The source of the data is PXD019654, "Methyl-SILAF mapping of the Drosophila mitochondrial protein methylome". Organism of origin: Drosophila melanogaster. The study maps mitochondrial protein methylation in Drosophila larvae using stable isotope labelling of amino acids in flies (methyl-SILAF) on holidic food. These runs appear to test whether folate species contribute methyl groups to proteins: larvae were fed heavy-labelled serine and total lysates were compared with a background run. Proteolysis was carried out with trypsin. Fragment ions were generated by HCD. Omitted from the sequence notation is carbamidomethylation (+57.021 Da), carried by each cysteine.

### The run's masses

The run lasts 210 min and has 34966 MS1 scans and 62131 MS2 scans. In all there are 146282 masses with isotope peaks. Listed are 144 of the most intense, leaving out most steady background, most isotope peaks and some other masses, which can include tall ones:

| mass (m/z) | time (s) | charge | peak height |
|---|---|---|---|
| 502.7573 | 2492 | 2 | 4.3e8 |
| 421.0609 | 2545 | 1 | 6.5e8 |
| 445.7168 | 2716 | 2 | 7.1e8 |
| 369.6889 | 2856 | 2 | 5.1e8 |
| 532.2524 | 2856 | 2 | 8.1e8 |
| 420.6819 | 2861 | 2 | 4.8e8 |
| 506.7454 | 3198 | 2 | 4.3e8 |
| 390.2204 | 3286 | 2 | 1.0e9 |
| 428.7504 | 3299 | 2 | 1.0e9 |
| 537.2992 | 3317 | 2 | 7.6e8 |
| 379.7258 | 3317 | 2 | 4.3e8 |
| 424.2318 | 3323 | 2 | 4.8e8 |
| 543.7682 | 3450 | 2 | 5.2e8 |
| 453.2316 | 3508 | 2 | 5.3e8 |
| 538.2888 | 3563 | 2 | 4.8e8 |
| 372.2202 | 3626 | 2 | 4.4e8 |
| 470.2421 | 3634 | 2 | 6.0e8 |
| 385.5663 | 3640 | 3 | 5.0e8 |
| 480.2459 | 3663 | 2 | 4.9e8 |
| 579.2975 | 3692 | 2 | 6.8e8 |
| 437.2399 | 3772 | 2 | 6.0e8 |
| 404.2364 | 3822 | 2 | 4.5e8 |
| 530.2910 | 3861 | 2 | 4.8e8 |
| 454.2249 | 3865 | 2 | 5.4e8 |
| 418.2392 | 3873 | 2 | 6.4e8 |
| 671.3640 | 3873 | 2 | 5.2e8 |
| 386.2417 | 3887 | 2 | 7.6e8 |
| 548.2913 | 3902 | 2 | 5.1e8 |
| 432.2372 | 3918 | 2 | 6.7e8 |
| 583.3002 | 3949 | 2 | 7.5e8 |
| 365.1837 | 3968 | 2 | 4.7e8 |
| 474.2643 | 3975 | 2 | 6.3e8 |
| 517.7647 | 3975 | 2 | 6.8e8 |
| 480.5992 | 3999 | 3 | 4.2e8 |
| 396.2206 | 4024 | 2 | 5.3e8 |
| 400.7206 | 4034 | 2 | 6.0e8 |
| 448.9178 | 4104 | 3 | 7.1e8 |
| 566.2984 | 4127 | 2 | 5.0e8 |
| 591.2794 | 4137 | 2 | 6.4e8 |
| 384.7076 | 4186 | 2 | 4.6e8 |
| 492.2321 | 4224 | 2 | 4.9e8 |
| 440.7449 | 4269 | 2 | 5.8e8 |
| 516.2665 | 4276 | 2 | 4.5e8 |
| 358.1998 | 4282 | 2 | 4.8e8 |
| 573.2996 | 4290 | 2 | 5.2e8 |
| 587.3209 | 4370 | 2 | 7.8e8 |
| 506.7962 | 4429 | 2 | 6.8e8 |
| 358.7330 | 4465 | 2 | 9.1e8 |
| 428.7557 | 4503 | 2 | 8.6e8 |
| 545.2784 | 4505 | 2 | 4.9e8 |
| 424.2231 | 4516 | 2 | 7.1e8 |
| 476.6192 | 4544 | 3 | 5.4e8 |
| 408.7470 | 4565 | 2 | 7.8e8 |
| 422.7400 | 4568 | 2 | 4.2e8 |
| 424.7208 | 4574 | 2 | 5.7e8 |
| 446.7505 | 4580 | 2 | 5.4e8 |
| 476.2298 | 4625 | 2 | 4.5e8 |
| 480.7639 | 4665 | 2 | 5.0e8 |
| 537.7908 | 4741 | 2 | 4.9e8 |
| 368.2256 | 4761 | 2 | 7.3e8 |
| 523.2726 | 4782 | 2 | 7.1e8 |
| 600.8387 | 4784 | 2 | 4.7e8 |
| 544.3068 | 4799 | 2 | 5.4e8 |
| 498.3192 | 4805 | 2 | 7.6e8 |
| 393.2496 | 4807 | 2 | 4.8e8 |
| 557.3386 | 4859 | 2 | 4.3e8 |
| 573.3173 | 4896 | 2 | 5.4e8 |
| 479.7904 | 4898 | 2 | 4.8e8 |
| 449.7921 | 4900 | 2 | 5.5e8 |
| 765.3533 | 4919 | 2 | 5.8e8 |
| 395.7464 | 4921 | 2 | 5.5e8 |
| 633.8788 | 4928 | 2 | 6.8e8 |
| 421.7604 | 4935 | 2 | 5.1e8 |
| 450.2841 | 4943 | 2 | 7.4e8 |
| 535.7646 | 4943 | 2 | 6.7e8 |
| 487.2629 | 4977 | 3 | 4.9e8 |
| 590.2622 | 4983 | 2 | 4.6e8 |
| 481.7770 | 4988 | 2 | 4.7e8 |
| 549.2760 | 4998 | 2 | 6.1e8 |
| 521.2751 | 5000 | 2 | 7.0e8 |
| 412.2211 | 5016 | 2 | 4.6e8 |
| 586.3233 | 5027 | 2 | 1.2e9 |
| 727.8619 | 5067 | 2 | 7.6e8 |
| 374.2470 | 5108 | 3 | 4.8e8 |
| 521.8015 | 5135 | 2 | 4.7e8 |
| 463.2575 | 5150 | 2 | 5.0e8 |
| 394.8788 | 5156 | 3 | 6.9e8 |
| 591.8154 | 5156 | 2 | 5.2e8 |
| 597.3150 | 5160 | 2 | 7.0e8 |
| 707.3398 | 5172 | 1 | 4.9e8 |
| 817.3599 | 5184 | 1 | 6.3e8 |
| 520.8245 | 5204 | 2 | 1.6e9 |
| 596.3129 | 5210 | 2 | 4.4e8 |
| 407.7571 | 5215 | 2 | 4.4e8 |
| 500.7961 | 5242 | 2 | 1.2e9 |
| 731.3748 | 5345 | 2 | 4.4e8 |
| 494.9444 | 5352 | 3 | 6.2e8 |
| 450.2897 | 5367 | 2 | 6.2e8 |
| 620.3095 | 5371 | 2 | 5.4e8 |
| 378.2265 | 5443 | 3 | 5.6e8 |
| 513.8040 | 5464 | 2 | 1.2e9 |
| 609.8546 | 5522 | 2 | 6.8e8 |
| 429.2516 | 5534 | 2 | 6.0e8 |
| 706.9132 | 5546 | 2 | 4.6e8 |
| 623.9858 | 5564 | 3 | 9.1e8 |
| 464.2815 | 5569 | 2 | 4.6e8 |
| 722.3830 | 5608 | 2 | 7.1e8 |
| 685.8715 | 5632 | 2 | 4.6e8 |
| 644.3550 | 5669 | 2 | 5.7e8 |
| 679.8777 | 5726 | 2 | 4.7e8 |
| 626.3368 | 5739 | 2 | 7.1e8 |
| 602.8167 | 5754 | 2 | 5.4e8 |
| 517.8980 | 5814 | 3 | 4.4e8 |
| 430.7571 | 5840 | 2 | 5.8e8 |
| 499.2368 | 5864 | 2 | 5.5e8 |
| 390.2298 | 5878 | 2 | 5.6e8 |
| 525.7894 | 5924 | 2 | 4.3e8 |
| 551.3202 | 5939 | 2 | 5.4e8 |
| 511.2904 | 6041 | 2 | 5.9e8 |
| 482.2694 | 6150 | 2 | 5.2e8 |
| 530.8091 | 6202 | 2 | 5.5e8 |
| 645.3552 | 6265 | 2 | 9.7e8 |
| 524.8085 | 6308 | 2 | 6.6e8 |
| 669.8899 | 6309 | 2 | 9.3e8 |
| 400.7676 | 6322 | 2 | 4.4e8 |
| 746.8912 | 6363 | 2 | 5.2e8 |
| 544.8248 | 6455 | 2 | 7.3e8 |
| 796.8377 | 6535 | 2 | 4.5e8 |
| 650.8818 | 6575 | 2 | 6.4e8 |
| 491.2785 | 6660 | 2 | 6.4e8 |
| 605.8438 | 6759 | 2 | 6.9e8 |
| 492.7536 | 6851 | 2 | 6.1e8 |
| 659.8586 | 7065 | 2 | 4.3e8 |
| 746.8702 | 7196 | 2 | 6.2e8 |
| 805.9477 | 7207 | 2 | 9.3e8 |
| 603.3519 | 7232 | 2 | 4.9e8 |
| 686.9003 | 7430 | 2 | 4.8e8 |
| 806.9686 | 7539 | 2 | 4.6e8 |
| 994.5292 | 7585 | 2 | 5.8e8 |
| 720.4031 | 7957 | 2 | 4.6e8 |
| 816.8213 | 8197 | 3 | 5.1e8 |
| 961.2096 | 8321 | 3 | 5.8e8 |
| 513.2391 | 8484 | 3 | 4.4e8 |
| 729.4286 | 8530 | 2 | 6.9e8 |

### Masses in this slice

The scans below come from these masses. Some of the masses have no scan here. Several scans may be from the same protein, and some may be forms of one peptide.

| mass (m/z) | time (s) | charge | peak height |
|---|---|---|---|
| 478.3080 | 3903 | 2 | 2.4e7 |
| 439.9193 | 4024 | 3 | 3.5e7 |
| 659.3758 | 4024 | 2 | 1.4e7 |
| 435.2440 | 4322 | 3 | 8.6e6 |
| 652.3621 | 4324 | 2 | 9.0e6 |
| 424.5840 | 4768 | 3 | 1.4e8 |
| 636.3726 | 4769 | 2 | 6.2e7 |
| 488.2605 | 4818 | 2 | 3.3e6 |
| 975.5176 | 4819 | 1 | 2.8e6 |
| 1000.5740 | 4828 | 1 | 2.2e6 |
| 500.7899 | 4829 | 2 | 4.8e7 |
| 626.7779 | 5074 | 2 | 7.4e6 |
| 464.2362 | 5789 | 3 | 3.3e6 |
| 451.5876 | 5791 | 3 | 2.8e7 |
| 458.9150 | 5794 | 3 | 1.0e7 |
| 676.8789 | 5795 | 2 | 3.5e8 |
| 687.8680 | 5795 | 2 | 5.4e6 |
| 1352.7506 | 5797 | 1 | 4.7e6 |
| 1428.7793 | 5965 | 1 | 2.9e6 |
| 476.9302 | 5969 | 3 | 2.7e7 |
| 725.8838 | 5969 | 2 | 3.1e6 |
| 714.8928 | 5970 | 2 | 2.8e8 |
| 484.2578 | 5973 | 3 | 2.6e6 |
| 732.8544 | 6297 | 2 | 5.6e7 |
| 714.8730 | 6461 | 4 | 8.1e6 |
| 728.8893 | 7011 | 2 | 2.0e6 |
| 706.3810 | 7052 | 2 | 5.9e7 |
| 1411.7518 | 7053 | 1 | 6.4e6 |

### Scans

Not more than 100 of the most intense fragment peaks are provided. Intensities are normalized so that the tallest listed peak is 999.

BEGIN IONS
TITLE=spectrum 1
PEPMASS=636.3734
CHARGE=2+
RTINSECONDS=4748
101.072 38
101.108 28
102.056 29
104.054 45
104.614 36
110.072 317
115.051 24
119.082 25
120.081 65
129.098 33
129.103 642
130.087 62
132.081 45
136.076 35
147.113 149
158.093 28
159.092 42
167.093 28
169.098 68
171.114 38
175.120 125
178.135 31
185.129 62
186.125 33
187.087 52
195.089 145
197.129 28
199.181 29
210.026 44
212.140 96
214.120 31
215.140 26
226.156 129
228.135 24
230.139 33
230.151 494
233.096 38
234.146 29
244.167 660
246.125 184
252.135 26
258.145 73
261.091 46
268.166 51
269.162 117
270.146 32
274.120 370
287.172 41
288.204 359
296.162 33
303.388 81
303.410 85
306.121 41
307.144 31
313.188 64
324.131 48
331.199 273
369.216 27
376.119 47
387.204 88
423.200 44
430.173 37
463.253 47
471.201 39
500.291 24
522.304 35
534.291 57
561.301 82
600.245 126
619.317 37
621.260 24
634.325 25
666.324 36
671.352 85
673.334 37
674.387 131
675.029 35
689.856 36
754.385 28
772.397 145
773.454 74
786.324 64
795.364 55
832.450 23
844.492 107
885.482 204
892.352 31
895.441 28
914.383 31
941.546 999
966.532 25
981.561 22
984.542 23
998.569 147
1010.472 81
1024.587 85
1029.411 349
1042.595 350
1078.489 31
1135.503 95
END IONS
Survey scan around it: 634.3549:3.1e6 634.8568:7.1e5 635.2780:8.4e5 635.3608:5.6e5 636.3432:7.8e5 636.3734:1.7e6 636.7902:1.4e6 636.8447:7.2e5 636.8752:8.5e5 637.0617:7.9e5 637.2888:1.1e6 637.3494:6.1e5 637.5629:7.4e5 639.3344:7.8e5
Ranked matches:
  TKTPAVLSADLR (confidence 99%)
Ions assigned:
y1 175.12
y2 288.20
y5 561.30
y6 674.39
y7 773.45
y8 844.49
y9 941.55
y10 1042.60
b2 230.15
b3 331.20
b10 984.54
y1-NH3 158.09
y10-H2O 1024.59
b2-H2O 212.14
b3-H2O 313.19
b10-H2O 966.53
int TPA-H2O 252.14
int PAV 268.17
int TPA 270.15
int TPAV 369.22
imm K 101.11
Further peaks fit a co-eluting peptide: HGEFEWQDPK (2+), giving y1 147.11, b2 195.09, y2 244.17, b3 324.13, b4 471.20, b5 600.25, y5 673.33, b6 786.32, b7 914.38, b8 1029.41, y8 1078.49

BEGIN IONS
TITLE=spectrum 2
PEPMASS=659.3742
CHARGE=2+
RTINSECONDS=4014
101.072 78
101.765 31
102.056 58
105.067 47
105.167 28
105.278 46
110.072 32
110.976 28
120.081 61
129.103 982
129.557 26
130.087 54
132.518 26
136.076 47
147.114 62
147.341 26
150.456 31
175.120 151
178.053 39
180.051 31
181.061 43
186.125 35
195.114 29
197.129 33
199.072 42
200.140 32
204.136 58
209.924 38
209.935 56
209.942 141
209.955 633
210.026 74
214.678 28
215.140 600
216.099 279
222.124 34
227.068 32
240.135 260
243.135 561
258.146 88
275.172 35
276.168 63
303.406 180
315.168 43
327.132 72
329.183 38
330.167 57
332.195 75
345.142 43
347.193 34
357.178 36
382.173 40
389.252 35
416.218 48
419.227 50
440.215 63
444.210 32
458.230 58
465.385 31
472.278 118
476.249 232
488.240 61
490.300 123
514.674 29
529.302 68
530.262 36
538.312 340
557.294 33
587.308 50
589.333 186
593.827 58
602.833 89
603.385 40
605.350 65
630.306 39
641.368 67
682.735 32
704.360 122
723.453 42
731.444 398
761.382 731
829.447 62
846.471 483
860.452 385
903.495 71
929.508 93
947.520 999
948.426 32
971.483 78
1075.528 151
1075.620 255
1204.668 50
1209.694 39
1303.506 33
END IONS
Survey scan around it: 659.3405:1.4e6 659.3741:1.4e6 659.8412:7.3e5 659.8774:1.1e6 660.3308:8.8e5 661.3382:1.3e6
Ranked matches:
  IEKTDAGLTITR (confidence 99%)
Ions assigned:
y1 175.12
y2 276.17
y3 389.25
y4 490.30
y5 603.39
y7 731.44
y8 846.47
y9 947.52
y10 1075.62
y10^2+ 538.31
y11 1204.67
y11^2+ 602.83
b2 243.14
b4 472.28
b5 587.31
y8-NH3 829.45
y10-H2O^2+ 529.30
y11-H2O^2+ 593.83
a2 215.14
int TDAG 345.14
int DAGL 357.18
int KTDA 416.22
imm E 102.06

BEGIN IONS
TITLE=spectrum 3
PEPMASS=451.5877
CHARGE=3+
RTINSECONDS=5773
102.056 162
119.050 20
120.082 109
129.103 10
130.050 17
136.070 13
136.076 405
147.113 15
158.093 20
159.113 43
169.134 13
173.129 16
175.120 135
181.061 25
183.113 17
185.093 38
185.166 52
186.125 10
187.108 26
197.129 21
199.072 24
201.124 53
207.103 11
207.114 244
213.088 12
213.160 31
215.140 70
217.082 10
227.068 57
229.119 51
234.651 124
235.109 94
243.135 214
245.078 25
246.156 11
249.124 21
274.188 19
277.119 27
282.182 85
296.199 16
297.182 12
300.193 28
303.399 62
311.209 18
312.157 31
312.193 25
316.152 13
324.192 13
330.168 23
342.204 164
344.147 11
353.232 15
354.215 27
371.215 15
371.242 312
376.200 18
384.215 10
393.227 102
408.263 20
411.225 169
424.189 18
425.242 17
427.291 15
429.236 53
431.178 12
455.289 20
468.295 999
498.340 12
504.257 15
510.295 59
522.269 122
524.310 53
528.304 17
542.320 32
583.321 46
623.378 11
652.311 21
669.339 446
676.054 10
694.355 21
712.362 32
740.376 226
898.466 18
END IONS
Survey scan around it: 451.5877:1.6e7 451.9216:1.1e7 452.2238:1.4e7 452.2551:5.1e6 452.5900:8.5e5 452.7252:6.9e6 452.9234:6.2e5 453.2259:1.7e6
Ranked matches:
  IEVISVEDPPVR (confidence 99%)
Ions assigned:
y1 175.12
y2 274.19
y3 371.24
y3^2+ 186.13
y4 468.30
y4^2+ 234.65
y5 583.32
y6 712.36
y8 898.47
b2 243.14
b3 342.20
b4 455.29
b5 542.32
y1-NH3 158.09
y3-H2O 353.23
y3-NH3 354.22
y6-H2O 694.36
b3-H2O 324.19
b5-H2O 524.31
b6-H2O 623.38
a2 215.14
a4 427.29
int SV-CO 159.11
int PV-CO 169.13
int IS-CO 173.13
int IS-H2O 183.11
int DP-CO 185.09
int VI-CO 185.17
int SV 187.11
int PV 197.13
int IS 201.12
int DP 213.09
int VI 213.16
int ED-CO 217.08
int ED-H2O 227.07
int EV 229.12
int ED 245.08
int VIS-H2O 282.18
int VIS 300.19
int SVE 316.15
int VED 344.15
int EVIS 429.24
int SVED 431.18
imm E 102.06
Further peaks fit a co-eluting peptide: YAFEFAR (2+), giving b2 235.11, y2 246.16, y3 393.23, y4 522.27, y5 669.34, y6 740.38

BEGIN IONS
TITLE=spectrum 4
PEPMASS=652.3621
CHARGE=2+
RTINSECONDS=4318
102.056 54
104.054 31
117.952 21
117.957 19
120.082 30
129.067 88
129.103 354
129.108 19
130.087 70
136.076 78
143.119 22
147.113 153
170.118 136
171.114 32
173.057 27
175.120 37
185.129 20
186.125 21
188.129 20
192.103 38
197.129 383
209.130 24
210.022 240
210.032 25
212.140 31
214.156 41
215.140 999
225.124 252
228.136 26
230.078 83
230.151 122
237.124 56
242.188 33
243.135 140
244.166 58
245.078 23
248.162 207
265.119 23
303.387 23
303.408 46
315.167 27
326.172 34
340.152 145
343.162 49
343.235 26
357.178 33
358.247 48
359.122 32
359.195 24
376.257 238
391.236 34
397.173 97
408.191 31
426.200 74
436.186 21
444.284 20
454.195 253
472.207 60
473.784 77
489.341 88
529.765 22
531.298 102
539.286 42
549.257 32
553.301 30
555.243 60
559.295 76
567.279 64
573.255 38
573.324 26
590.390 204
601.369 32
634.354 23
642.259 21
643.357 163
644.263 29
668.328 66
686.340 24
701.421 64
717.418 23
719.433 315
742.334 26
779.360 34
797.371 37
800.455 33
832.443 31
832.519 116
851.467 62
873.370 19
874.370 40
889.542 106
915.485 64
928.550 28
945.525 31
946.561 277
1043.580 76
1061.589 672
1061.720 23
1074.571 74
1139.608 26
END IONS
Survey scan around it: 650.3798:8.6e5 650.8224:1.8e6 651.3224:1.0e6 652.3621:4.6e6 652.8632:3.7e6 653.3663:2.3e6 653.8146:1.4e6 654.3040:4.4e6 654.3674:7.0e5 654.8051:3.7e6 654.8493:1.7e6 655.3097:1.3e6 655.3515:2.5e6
Ranked matches:
  EIDGGLETIKTK (confidence 99%)
Ions assigned:
y1 147.11
y2 248.16
y3 376.26
y4 489.34
y5 590.39
y6 719.43
y7 832.52
y8 889.54
y9 946.56
y9^2+ 473.78
y10 1061.59
y10^2+ 531.30
b2 243.14
b5 472.21
y1-H2O 129.10
y1-NH3 130.09
y2-H2O 230.15
y3-H2O 358.25
y6-H2O 701.42
y9-H2O 928.55
y10-H2O 1043.58
b2-H2O 225.12
b3-H2O 340.15
b4-H2O 397.17
b5-H2O 454.20
b6-H2O 567.28
b8-H2O 797.37
b11-H2O 1139.61
a1 102.06
a2 215.14
precursor-H2O^2+ 643.36
int GL-CO 143.12
int GL 171.11
int DG 173.06
int GGL 228.14
int DGG 230.08
int IK 242.19
int IDGG 343.16
int TIK 343.24
int GGLE 357.18
int TIKT 444.28

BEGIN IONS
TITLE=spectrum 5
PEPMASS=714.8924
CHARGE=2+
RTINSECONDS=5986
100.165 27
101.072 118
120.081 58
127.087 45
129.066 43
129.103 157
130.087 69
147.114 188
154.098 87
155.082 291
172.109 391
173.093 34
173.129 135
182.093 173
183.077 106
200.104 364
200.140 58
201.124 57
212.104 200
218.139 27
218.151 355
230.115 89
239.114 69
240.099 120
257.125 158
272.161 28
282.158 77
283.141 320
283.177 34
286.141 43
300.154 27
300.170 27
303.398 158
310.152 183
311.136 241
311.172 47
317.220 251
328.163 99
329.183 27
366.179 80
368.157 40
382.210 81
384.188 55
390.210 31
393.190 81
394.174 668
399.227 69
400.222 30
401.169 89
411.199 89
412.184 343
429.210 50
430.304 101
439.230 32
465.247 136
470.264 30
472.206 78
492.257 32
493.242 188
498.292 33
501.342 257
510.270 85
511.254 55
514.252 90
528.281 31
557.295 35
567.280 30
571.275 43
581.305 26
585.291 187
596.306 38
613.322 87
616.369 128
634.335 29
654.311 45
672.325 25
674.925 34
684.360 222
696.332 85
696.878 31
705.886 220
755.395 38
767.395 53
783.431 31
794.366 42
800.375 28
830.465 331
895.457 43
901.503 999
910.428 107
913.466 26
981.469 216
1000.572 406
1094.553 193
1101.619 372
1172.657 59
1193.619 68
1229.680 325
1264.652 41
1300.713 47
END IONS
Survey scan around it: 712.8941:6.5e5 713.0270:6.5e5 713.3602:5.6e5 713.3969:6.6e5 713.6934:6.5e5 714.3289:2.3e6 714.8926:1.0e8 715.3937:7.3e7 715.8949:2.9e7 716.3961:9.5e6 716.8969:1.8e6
Ranked matches:
  QAGATVADVDALVAK (confidence 99%)
Ions assigned:
y1 147.11
y2 218.15
y3 317.22
y4 430.30
y5 501.34
y6 616.37
y8 830.47
y9 901.50
y10 1000.57
y11 1101.62
y12 1172.66
y13 1229.68
y14 1300.71
b2 200.10
b3 257.13
b4 328.16
b5 429.21
b6 528.28
y1-H2O 129.10
y1-NH3 130.09
y2-H2O 200.14
y2-NH3 201.12
b2-H2O 182.09
b2-NH3 183.08
b3-H2O 239.11
b3-NH3 240.10
b4-H2O 310.15
b4-NH3 311.14
b5-H2O 411.20
b5-NH3 412.18
b6-H2O 510.27
b6-NH3 511.25
b7-H2O 581.31
b8-H2O 696.33
b10-H2O 910.43
b11-H2O 981.47
b12-H2O 1094.55
b13-H2O 1193.62
b14-H2O 1264.65
a1 101.07
a2 172.11
a4 300.17
precursor-H2O^2+ 705.89
int AG 129.07
int AT-H2O 155.08
int AT 173.09
int GAT-H2O 212.10
int GAT 230.12
int ATV 272.16
int VAD 286.14
int DAL 300.15
int GATV 329.18
int VDAL 399.23
int ADVD 401.17

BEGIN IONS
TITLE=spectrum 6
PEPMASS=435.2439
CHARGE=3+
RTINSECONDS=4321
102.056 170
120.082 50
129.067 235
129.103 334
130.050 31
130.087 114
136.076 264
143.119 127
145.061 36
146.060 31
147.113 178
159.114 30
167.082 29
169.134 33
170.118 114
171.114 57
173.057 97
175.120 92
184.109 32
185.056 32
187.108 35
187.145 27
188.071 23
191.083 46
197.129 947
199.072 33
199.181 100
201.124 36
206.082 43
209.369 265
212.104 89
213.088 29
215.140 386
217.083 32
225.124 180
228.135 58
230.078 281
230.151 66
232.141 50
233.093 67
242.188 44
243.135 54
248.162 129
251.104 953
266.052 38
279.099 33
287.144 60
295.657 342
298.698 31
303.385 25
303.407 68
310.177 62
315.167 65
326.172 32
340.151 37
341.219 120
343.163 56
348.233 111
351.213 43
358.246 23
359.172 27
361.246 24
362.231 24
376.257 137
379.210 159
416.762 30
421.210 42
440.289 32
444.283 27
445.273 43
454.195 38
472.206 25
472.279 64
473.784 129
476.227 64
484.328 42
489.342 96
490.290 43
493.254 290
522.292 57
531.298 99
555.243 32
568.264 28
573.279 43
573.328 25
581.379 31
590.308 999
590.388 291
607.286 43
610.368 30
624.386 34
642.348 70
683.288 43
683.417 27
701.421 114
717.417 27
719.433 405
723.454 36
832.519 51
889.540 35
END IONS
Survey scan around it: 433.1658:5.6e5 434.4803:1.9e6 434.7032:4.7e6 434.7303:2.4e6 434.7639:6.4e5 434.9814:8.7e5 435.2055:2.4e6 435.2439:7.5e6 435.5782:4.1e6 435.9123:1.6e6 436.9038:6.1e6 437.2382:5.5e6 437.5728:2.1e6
The same neutral mass as scan 4, at another charge and at about the same time. The peaks in common include scan 4's y3, y4, y5, y6, y7, y8, y9^2+ and y10^2+.
Ranked matches:
  EIDGGLETIKTK (confidence 99%)
Ions assigned:
y1 147.11
y2 248.16
y3 376.26
y4 489.34
y5 590.39
y6 719.43
y7 832.52
y7^2+ 416.76
y8 889.54
y8^2+ 445.27
y9^2+ 473.78
y10^2+ 531.30
b2 243.14
b5 472.21
y1-H2O 129.10
y1-NH3 130.09
y2-H2O 230.15
y3-H2O 358.25
y6-H2O 701.42
y6-H2O^2+ 351.21
y10-H2O^2+ 522.29
b2-H2O 225.12
b3-H2O 340.15
b5-H2O 454.20
a1 102.06
a2 215.14
int GGL 228.14
int DGG 230.08
int IDGG 343.16
int TIKT 444.28
int ETIK 472.28

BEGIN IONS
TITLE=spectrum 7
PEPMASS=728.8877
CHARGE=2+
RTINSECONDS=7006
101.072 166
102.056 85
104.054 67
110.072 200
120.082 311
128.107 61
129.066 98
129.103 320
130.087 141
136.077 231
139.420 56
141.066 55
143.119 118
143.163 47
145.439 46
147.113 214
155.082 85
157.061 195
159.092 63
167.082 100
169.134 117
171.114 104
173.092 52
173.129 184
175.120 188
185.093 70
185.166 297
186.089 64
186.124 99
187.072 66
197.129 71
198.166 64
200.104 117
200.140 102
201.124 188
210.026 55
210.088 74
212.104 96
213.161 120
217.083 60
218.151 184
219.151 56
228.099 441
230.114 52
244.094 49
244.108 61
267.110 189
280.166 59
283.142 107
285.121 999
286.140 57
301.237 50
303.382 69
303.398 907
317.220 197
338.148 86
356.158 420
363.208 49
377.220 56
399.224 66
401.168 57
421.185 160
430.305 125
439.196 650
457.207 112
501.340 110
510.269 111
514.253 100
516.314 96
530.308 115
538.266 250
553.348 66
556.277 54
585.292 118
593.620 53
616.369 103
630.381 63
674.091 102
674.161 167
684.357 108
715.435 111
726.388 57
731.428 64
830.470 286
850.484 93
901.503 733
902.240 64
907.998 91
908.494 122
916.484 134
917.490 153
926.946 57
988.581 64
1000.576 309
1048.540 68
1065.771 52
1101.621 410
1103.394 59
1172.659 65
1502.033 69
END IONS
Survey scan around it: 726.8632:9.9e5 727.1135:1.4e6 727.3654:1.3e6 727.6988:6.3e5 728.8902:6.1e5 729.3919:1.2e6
Relative to scan 5, this peptide measures about 27.99 Da heavier. The peaks in common include that scan's y4, y5, y6, y8, y9, y10, y11 and y12. Shifted by that mass: scan 5's b2 to 228.10, b3 to 285.12, b4 to 356.16, b5 to 457.21, b6 to 556.28.
Ranked matches:
  [Formyl]-QAGATVADVDALVAK (confidence 90%)
Ions assigned:
y1 147.11
y2 218.15
y3 317.22
y4 430.31
y5 501.34
y6 616.37
y7 715.44
y8 830.47
y9 901.50
y10 1000.58
y11 1101.62
y12 1172.66
b1 157.06
b2 228.10
b3 285.12
b4 356.16
b5 457.21
b6 556.28
y1-H2O 129.10
y1-NH3 130.09
y2-H2O 200.14
y2-NH3 201.12
b2-H2O 210.09
b3-H2O 267.11
b4-H2O 338.15
b5-H2O 439.20
b6-H2O 538.27
a1 129.07
a2 200.10
int VA-CO 143.12
int AT-H2O 155.08
int VA 171.11
int AT 173.09
int LV-CO 185.17
int AD 187.07
int GAT-H2O 212.10
int LV 213.16
int GAT 230.11
int VAD 286.14
int VDAL 399.22
int ADVD 401.17
imm Q 101.07

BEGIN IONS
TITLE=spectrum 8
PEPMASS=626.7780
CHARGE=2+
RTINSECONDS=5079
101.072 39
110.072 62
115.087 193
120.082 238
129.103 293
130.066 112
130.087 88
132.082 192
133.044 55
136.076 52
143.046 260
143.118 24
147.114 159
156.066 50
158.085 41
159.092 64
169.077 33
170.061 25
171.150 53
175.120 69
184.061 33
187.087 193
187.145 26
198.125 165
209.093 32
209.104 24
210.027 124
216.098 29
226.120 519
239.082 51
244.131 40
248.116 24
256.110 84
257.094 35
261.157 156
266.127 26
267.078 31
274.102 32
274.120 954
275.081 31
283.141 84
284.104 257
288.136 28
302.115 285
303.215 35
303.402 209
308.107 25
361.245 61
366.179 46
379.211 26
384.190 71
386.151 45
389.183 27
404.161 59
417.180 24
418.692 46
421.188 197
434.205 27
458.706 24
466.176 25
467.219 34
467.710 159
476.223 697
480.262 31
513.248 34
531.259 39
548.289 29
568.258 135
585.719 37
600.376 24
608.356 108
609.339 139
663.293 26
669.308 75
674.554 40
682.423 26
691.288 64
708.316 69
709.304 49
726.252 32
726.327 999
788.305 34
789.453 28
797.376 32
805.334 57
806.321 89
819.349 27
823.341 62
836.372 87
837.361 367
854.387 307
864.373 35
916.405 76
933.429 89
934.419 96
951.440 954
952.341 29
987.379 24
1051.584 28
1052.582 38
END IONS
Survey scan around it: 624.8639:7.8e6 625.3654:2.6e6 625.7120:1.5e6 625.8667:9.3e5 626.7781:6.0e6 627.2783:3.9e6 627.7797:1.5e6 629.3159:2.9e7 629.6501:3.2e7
Ranked matches:
  DWPQGTFCNK (confidence 99%)
Ions assigned:
y1 147.11
y2 261.16
y3 421.19
y4 568.26
y5 669.31
y6 726.33
y7 854.39
y8 951.44
y8^2+ 476.22
b2 302.12
y1-H2O 129.10
y1-NH3 130.09
y2-NH3 244.13
y3-NH3 404.16
y6-H2O 708.32
y6-NH3 709.30
y7-H2O 836.37
y7-NH3 837.36
y7-H2O^2+ 418.69
y8-H2O 933.43
y8-NH3 934.42
y8-H2O^2+ 467.22
y8-NH3^2+ 467.71
b2-H2O 284.10
a2 274.12
int PQ-CO 198.13
int PQ 226.12
int CN 275.08
int PQG 283.14
int FC 308.11
int PQGT 384.19
int QGTF 434.21
int GTFC 466.18
int PQGTF 531.26
int PQGTFC 691.29
imm Q 101.07
imm F 120.08
imm C(cam) 133.04
imm W 159.09

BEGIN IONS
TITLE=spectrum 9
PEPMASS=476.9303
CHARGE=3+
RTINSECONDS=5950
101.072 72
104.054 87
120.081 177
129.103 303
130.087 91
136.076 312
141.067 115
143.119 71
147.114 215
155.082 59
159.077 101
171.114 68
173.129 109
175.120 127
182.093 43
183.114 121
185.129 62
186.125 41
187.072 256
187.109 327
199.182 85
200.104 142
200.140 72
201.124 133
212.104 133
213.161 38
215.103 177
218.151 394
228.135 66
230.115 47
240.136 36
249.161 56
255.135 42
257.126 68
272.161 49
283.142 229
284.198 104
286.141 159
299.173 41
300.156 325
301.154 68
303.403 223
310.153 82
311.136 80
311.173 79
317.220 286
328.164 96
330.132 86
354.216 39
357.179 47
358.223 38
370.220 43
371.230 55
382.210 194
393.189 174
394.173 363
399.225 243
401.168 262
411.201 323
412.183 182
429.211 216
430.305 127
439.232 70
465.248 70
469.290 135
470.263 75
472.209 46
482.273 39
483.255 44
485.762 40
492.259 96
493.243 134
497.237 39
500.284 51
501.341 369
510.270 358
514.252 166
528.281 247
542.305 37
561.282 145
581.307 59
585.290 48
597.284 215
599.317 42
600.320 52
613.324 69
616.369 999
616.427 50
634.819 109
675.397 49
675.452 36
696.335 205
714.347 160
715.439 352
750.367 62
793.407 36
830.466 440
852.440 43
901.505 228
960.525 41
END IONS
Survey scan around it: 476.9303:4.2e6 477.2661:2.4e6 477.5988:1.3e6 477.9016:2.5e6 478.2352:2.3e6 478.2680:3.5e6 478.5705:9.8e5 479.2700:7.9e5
The same neutral mass as scan 5, at another charge. Recurring here: scan 5's y1, y2, y3, y4, y5, y6, y8 and y9.
Ranked matches:
  QAGATVADVDALVAK (confidence 99%)
Ions assigned:
y1 147.11
y2 218.15
y3 317.22
y4 430.31
y5 501.34
y6 616.37
y7 715.44
y7^2+ 358.22
y8 830.47
y9 901.51
b2 200.10
b3 257.13
b4 328.16
b5 429.21
b6 528.28
b7 599.32
b8 714.35
y1-H2O 129.10
y1-NH3 130.09
y2-H2O 200.14
y2-NH3 201.12
y11-H2O^2+ 542.31
b2-H2O 182.09
b4-H2O 310.15
b4-NH3 311.14
b5-H2O 411.20
b5-NH3 412.18
b6-H2O 510.27
b7-H2O 581.31
b8-H2O 696.34
a1 101.07
a6 500.28
int VA-CO 143.12
int AD-CO 159.08
int VA 171.11
int AL 185.13
int AD 187.07
int DV-CO 187.11
int GAT-H2O 212.10
int LV 213.16
int DV 215.10
int GAT 230.12
int ATV 272.16
int ALV 284.20
int VAD 286.14
int DAL 300.16
int AGAT 301.15
int DVD 330.13
int VDAL 399.23
int ADVD 401.17

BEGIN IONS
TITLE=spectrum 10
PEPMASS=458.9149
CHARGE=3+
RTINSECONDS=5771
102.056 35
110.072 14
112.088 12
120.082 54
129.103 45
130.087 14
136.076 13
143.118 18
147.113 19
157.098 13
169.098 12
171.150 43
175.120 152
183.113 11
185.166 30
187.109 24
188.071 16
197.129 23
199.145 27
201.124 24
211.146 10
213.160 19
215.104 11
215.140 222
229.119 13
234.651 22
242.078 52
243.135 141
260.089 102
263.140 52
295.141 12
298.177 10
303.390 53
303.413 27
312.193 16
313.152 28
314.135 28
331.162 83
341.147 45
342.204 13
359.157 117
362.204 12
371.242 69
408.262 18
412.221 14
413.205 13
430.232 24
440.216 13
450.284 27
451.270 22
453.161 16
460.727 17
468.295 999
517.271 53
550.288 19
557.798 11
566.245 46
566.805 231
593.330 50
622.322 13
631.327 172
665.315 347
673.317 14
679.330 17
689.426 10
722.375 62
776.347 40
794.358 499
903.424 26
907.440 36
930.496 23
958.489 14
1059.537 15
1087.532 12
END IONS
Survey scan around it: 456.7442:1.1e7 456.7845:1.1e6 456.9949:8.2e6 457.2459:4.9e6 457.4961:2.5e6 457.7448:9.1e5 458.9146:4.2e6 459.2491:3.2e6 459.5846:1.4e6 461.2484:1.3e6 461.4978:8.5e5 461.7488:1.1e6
Relative to scan 3, the neutral mass is about 21.98 Da heavier. The peaks in common include that scan's b2, b3, y1, y3, y4 and y4^2+.
Ranked matches:
  IEVISVEDPPVR plus a sodium ion in place of a proton (+21.982 Da), site not determined (confidence 90%)
Ions assigned:
y1 175.12
y3 371.24
y4 468.30
y4^2+ 234.65
y8^2+ 460.73
y9^2+ 517.27
y10^2+ 566.81
y11^2+ 631.33
b2 243.14
b3 342.20
b8 907.44
y4-H2O 450.28
y4-NH3 451.27
y8-NH3 903.42
y10-H2O^2+ 557.80
y11-H2O^2+ 622.32
a2 215.14
int SV-H2O 169.10
int IS-H2O 183.11
int VI-CO 185.17
int SV 187.11
int PV 197.13
int IS 201.12
int VI 213.16
int EV 229.12
int SVE[Cation:Na]D 453.16
imm E 102.06
imm R-NH3 112.09

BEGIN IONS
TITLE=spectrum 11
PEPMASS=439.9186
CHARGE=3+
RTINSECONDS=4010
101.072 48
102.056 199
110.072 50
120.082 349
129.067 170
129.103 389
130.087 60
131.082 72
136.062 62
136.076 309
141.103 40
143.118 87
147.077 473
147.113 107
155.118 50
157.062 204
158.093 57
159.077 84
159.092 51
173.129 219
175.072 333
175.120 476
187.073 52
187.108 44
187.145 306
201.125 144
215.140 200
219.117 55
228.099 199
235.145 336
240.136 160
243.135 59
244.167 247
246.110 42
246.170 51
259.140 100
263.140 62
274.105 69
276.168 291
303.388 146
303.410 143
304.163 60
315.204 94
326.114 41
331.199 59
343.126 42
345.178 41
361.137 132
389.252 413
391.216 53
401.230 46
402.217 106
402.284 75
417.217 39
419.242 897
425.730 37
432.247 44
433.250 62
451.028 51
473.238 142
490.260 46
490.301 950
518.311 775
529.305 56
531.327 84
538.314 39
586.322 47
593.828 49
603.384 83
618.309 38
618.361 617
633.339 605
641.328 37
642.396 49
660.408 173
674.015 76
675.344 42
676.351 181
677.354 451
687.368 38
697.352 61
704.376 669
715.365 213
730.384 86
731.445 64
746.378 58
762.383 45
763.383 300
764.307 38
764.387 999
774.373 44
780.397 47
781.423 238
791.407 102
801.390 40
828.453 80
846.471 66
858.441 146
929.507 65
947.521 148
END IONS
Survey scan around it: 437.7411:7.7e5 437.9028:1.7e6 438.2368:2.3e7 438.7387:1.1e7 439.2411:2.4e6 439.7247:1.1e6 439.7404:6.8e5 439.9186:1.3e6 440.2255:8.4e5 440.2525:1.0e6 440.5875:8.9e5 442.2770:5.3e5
Same neutral mass as scan 2, at another charge and at about the same time. Shared peaks include that scan's y2, y3, y4, y5, y7, y8, y9 and y10^2+.
Ranked matches:
  IEKTDAGLTITR (confidence 99%)
Ions assigned:
y1 175.12
y2 276.17
y3 389.25
y4 490.30
y5 603.38
y6 660.41
y7 731.45
y8 846.47
y9 947.52
y10^2+ 538.31
b2 243.14
b7 715.37
b8 828.45
y1-NH3 158.09
y2-NH3 259.14
y6-H2O 642.40
y10-H2O^2+ 529.31
y11-H2O^2+ 593.83
b7-H2O 697.35
a2 215.14
a7 687.37
int KTD 345.18
imm E 102.06

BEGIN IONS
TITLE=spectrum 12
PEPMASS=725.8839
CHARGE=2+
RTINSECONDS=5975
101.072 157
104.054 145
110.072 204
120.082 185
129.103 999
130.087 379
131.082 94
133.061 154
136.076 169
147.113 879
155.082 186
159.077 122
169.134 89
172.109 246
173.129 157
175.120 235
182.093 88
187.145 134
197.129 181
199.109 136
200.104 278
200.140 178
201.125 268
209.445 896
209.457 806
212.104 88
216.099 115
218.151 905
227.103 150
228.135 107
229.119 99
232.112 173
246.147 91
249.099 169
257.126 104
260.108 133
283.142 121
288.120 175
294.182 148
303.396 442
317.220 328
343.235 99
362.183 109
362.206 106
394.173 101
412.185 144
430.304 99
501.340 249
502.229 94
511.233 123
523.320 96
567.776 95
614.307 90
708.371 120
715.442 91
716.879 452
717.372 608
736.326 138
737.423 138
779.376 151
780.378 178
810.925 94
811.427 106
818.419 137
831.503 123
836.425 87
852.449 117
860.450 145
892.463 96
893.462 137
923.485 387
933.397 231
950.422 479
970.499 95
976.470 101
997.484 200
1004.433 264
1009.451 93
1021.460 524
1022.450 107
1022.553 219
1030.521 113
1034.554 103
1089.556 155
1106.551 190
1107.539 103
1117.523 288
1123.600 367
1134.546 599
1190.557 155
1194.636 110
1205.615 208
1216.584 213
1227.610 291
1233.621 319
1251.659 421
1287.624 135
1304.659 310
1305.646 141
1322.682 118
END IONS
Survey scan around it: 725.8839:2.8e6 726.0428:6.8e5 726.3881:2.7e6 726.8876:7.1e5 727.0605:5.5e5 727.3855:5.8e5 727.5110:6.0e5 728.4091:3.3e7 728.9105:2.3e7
Against scan 5, this peptide measures about 21.98 Da heavier. The peaks in common include that scan's b2, b3, y1, y2, y3, y4 and y5. Moved by the same mass: that scan's y8 to 852.45, y9 to 923.49, y10 to 1022.55, y11 to 1123.60, y12 to 1194.64.
Ranked matches:
  QAGATVADVDALVAK with a sodium ion in place of a proton (+21.982 Da) (unlocalised) (confidence 90%)
Ions assigned:
y1 147.11
y2 218.15
y3 317.22
y4 430.30
y5 501.34
y7 737.42
y8 852.45
y9 923.49
y10 1022.55
y11 1123.60
y12 1194.64
y13 1251.66
b2 200.10
b3 257.13
b10 950.42
b11 1021.46
b12 1134.55
b13 1233.62
b14 1304.66
y1-H2O 129.10
y1-NH3 130.09
y2-H2O 200.14
y2-NH3 201.13
b2-H2O 182.09
b5-NH3 412.19
b10-NH3 933.40
b11-NH3 1004.43
b12-NH3 1117.52
b13-NH3 1216.58
b14-NH3 1287.62
a1 101.07
a2 172.11
a12 1106.55
a13 1205.62
precursor-H2O^2+ 716.88
precursor-NH3^2+ 717.37

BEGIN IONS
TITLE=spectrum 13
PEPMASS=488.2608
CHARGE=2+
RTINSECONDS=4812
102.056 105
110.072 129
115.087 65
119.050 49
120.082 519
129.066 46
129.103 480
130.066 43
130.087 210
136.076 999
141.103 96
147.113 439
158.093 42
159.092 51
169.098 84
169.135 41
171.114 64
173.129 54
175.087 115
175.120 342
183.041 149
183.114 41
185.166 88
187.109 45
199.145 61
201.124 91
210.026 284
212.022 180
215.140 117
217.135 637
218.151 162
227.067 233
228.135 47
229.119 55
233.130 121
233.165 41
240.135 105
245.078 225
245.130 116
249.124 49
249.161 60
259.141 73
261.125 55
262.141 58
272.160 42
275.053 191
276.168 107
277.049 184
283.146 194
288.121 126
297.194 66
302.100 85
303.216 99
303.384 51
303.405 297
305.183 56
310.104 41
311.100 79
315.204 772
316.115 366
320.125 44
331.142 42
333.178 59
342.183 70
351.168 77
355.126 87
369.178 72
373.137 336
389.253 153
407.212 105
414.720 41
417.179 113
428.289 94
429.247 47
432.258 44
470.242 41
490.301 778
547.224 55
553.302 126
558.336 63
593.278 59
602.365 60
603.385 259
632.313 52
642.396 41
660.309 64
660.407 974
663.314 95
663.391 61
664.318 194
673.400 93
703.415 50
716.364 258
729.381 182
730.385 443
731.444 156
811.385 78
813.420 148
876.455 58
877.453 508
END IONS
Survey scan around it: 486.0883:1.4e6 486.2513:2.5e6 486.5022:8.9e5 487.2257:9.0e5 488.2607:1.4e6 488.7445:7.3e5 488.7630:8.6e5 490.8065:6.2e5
Compared with scan 2, this peptide measures about 342.23 Da lighter. The peaks in common include that scan's y1, y2, y3, y4, y5 and y7. Shifted by that mass: scan 2's b5 to 245.08 (b2 here).
Ranked matches:
  [Formyl]-TDAGLTITR (confidence 90%)
Ions assigned:
y1 175.12
y2 276.17
y3 389.25
y4 490.30
y5 603.39
y6 660.41
y7 731.44
b2 245.08
b3 316.12
b4 373.14
y1-NH3 158.09
y2-NH3 259.14
y6-H2O 642.40
b2-H2O 227.07
b4-H2O 355.13
a1 102.06
a3 288.12
int GLT 272.16

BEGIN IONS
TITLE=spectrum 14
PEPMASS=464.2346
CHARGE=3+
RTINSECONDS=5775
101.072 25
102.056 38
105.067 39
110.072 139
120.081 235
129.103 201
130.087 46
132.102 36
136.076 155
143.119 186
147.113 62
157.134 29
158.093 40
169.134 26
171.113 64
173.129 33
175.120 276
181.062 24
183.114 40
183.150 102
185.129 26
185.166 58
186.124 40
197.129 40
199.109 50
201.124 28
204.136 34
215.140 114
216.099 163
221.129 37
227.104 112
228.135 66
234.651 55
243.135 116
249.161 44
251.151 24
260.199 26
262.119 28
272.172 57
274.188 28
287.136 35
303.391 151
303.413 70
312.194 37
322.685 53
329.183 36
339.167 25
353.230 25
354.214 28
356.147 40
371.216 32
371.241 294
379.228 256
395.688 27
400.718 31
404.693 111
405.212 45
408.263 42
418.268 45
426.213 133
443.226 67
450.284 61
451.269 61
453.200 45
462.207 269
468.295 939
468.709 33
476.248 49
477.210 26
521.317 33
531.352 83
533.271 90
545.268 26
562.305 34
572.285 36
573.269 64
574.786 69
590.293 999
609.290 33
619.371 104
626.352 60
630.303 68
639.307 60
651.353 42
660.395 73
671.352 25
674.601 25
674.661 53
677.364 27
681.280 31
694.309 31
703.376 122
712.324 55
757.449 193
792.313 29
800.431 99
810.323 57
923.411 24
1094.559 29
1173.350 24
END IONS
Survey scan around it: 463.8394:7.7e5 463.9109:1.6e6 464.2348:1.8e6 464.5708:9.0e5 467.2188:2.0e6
Against scan 3, this peptide measures about 37.94 Da heavier. The peaks in common include scan 3's b2, y1, y2, y3, y3^2+, y4 and y4^2+.
Ranked matches:
  IEVISVEDPPVR plus a calcium ion in place of two protons (+37.947 Da), site not determined (confidence 90%)
Ions assigned:
y1 175.12
y2 274.19
y3 371.24
y3^2+ 186.12
y4 468.30
y4^2+ 234.65
y8^2+ 468.71
y10^2+ 574.79
y11^2+ 639.31
b2 243.14
b8 923.41
y1-NH3 158.09
y3-H2O 353.23
y3-NH3 354.21
y4-H2O 450.28
y4-NH3 451.27
y11-H2O^2+ 630.30
a2 215.14
imm E 102.06

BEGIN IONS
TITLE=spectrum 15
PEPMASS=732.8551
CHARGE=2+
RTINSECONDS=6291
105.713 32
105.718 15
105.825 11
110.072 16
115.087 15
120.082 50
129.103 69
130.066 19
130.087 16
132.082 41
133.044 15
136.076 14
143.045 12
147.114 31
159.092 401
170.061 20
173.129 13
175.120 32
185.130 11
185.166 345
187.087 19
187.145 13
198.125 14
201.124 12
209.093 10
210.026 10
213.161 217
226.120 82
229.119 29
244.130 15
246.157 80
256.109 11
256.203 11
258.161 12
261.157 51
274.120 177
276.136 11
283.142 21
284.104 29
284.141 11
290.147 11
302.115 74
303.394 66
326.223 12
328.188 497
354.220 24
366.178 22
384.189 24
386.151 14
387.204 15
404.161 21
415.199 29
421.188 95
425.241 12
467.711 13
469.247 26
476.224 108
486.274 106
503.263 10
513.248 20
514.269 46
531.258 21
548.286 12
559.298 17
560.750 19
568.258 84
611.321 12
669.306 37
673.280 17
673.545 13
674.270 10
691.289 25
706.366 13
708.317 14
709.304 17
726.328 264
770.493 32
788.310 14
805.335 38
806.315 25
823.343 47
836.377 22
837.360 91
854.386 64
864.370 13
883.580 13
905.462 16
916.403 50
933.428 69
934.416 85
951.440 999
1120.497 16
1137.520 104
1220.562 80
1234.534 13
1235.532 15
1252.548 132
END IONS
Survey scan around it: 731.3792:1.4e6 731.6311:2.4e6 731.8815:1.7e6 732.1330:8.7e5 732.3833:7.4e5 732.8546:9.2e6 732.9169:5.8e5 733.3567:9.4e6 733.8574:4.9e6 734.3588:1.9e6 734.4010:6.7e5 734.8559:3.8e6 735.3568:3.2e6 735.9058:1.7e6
Against scan 8, the neutral mass is about 212.15 Da heavier. Shared peaks include scan 8's y2, y3, y4, y5, y6, y7, y8 and y8^2+. Shifted by that mass: scan 8's b2 to 514.27 (b4 here).
Ranked matches:
  VLDWPQGTFCNK (confidence 99%)
Ions assigned:
y1 147.11
y2 261.16
y3 421.19
y4 568.26
y5 669.31
y6 726.33
y7 854.39
y8 951.44
y8^2+ 476.22
y9 1137.52
y10 1252.55
b2 213.16
b3 328.19
b4 514.27
b5 611.32
y1-H2O 129.10
y1-NH3 130.09
y2-NH3 244.13
y3-NH3 404.16
y6-H2O 708.32
y6-NH3 709.30
y7-H2O 836.38
y7-NH3 837.36
y8-H2O 933.43
y8-NH3 934.42
y8-NH3^2+ 467.71
y9-NH3 1120.50
y9-NH3^2+ 560.75
y10-H2O 1234.53
y10-NH3 1235.53
a2 185.17
a4 486.27
int PQ-CO 198.13
int LD-CO 201.12
int PQ 226.12
int LD 229.12
int DW-CO 274.12
int PQG 283.14
int WP 284.14
int DW 302.12
int PQGT 384.19
int LDW 415.20
int PQGTF 531.26
int PQGTFC 691.29
imm F 120.08
imm C(cam) 133.04
imm W 159.09

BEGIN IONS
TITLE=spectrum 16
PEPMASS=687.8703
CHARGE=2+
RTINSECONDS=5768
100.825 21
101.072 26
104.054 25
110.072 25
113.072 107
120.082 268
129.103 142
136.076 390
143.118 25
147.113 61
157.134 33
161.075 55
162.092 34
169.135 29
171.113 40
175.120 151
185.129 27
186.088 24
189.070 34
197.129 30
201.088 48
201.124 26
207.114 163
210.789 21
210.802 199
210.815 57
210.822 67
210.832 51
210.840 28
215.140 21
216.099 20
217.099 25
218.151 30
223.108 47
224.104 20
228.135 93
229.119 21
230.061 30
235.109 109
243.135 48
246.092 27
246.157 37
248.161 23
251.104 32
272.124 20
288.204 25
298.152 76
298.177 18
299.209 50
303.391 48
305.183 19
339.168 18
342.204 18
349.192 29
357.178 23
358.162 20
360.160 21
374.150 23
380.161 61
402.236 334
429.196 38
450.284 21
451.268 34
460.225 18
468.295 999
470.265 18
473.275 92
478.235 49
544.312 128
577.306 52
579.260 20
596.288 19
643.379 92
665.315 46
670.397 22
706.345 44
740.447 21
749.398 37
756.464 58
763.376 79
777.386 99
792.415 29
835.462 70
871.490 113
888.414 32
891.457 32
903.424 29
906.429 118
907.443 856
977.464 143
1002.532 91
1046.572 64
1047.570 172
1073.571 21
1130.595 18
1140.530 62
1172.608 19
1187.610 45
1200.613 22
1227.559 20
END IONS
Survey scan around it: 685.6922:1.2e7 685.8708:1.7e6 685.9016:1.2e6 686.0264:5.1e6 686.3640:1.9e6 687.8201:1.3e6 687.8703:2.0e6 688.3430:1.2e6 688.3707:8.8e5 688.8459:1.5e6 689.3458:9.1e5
The same neutral mass and time as scan 10, whose b2, b3, b8 and y4 recur. So it is probably the same peptide, though this scan can't settle it alone.
Ranked matches: no reliable match

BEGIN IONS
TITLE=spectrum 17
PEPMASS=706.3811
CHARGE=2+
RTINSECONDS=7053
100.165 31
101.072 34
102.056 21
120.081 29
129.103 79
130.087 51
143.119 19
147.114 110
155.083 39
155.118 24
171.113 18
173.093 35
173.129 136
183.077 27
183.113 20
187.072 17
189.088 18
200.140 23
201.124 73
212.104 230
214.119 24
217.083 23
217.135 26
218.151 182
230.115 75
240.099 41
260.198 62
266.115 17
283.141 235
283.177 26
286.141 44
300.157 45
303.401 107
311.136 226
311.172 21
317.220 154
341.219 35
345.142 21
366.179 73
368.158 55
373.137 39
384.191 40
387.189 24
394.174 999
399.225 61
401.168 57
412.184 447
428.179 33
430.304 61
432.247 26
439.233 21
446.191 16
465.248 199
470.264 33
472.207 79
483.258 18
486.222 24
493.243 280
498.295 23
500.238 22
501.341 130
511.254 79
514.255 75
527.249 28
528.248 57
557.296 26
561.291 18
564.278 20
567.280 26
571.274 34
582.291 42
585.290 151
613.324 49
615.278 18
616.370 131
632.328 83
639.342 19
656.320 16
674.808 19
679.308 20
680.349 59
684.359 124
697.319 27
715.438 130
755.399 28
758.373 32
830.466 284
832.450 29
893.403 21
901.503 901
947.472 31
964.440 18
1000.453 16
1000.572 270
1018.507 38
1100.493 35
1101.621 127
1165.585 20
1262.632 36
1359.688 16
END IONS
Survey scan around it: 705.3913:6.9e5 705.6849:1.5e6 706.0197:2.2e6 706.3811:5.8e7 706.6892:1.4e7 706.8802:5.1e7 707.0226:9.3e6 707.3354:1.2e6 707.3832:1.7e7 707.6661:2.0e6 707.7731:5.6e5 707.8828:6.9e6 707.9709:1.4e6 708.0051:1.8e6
Against scan 9, this peptide measures about 17.02 Da lighter. Recurring here: scan 9's y2, y3, y4, y5, y6, y7, y8 and y9. Moved by the same mass: that scan's b2 to 183.08, b3 to 240.10, b4 to 311.14, b5 to 412.18, b6 to 511.25.
Ranked matches:
  [Gln->pyro-Glu]-QAGATVADVDALVAK (confidence 99%)
Ions assigned:
y1 147.11
y2 218.15
y3 317.22
y4 430.30
y5 501.34
y6 616.37
y7 715.44
y8 830.47
y9 901.50
y10 1000.57
y11 1101.62
b2 183.08
b3 240.10
b4 311.14
b5 412.18
b6 511.25
b7 582.29
b8 697.32
y1-H2O 129.10
y1-NH3 130.09
y2-H2O 200.14
y2-NH3 201.12
b5-H2O 394.17
b6-H2O 493.24
b7-H2O 564.28
b8-H2O 679.31
b10-H2O 893.40
b11-H2O 964.44
a2 155.08
a3 212.10
a4 283.14
a5 384.19
a6 483.26
int VA-CO 143.12
int VA 171.11
int AT 173.09
int AD 187.07
int GAT 230.12
int VAD 286.14
int DAL 300.16
int TVAD 387.19
int VDAL 399.23
int ADVD 401.17
imm Q 101.07

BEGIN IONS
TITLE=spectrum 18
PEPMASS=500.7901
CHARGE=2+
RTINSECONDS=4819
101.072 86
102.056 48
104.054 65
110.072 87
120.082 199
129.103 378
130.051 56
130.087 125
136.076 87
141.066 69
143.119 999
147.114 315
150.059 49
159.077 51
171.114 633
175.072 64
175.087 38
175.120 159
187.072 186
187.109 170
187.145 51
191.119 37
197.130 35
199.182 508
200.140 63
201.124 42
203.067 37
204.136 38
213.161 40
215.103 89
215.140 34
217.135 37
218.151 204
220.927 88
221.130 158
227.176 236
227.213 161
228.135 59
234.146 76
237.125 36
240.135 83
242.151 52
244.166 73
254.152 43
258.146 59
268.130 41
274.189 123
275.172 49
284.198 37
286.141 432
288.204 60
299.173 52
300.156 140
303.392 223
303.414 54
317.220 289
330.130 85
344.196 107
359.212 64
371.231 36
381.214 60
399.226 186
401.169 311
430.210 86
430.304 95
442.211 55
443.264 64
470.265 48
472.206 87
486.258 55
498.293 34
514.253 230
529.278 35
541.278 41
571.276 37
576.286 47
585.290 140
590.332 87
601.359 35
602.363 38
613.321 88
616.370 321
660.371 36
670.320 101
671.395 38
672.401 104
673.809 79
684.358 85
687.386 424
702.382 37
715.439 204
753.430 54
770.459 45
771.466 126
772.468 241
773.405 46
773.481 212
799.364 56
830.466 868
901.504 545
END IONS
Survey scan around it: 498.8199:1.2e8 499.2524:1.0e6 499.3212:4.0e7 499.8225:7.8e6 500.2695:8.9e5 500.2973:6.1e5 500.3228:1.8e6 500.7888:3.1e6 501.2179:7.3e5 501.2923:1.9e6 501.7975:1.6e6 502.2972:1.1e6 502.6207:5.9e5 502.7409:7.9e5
Compared with scan 9, the neutral mass is about 428.20 Da lighter. Shared peaks include that scan's y1, y2, y3, y4, y6, y7, y8 and y9. Shifted by that mass: that scan's b7 to 171.11 (b2 here), b8 to 286.14 (b3 here).
Ranked matches:
  VADVDALVAK (confidence 99%)
Ions assigned:
y1 147.11
y2 218.15
y3 317.22
y4 430.30
y6 616.37
y7 715.44
y8 830.47
y9 901.50
b2 171.11
b3 286.14
b6 571.28
b7 684.36
y1-H2O 129.10
y1-NH3 130.09
y2-H2O 200.14
y2-NH3 201.12
b3-H2O 268.13
a2 143.12
a3 258.15
int ALV 284.20
int DAL 300.16
int DVD 330.13
int VDAL 399.23
int ADVD 401.17

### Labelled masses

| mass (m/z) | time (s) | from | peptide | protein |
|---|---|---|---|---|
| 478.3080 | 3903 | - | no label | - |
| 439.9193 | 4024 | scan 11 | IEKTDAGLTITR | Etfb |
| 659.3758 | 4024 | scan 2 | IEKTDAGLTITR | Etfb |
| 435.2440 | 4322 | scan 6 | EIDGGLETIKTK | Etfb |
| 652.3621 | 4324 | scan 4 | EIDGGLETIKTK | Etfb |
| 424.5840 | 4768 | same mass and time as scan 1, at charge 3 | TKTPAVLSADLR | Etfb |
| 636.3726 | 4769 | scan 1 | TKTPAVLSADLR | Etfb |
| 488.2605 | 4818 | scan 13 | [Formyl]-TDAGLTITR | Etfb |
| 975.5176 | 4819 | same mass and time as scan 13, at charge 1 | [Formyl]-TDAGLTITR | Etfb |
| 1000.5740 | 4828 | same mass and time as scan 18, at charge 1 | VADVDALVAK | Etfb |
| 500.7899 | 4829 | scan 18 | VADVDALVAK | Etfb |
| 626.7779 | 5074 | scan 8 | DWPQGTFCNK | Etfb |
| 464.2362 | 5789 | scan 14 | IEVISVEDPPVR + a calcium ion in place of two protons (+37.947 Da) (site open) | Etfb |
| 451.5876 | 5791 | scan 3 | IEVISVEDPPVR | Etfb |
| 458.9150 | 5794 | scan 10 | IEVISVEDPPVR with a sodium ion in place of a proton (+21.982 Da); the site is not settled | Etfb |
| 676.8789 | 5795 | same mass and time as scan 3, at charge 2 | IEVISVEDPPVR | Etfb |
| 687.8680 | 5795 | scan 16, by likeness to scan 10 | IEVISVEDPPVR and a sodium ion in place of a proton (+21.982 Da), position not fixed by the fragments | Etfb |
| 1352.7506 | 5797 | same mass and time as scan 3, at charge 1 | IEVISVEDPPVR | Etfb |
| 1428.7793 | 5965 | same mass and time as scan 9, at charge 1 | QAGATVADVDALVAK | Etfb |
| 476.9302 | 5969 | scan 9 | QAGATVADVDALVAK | Etfb |
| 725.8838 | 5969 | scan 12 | QAGATVADVDALVAK with a sodium ion in place of a proton (+21.982 Da); the site is not settled | Etfb |
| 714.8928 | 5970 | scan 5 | QAGATVADVDALVAK | Etfb |
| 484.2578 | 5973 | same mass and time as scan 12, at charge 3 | QAGATVADVDALVAK plus a sodium ion in place of a proton (+21.982 Da), site not determined | Etfb |
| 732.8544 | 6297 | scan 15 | VLDWPQGTFCNK | Etfb |
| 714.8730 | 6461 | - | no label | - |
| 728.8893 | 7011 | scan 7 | [Formyl]-QAGATVADVDALVAK | Etfb |
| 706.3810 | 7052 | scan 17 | [Gln->pyro-Glu]-QAGATVADVDALVAK | Etfb |
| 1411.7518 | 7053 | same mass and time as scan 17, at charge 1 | [Gln->pyro-Glu]-QAGATVADVDALVAK | Etfb |

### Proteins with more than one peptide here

- Scans 1, 2, 3, 4, 5, 6, 7, 8, 9, 10, 11, 12, 13, 14, 15, 17 and 18: 9 peptides of Electron transfer flavoprotein subunit beta (Etfb, Q8MR58). These scans cover residues 140-185 and 221-247 of its 254 residues.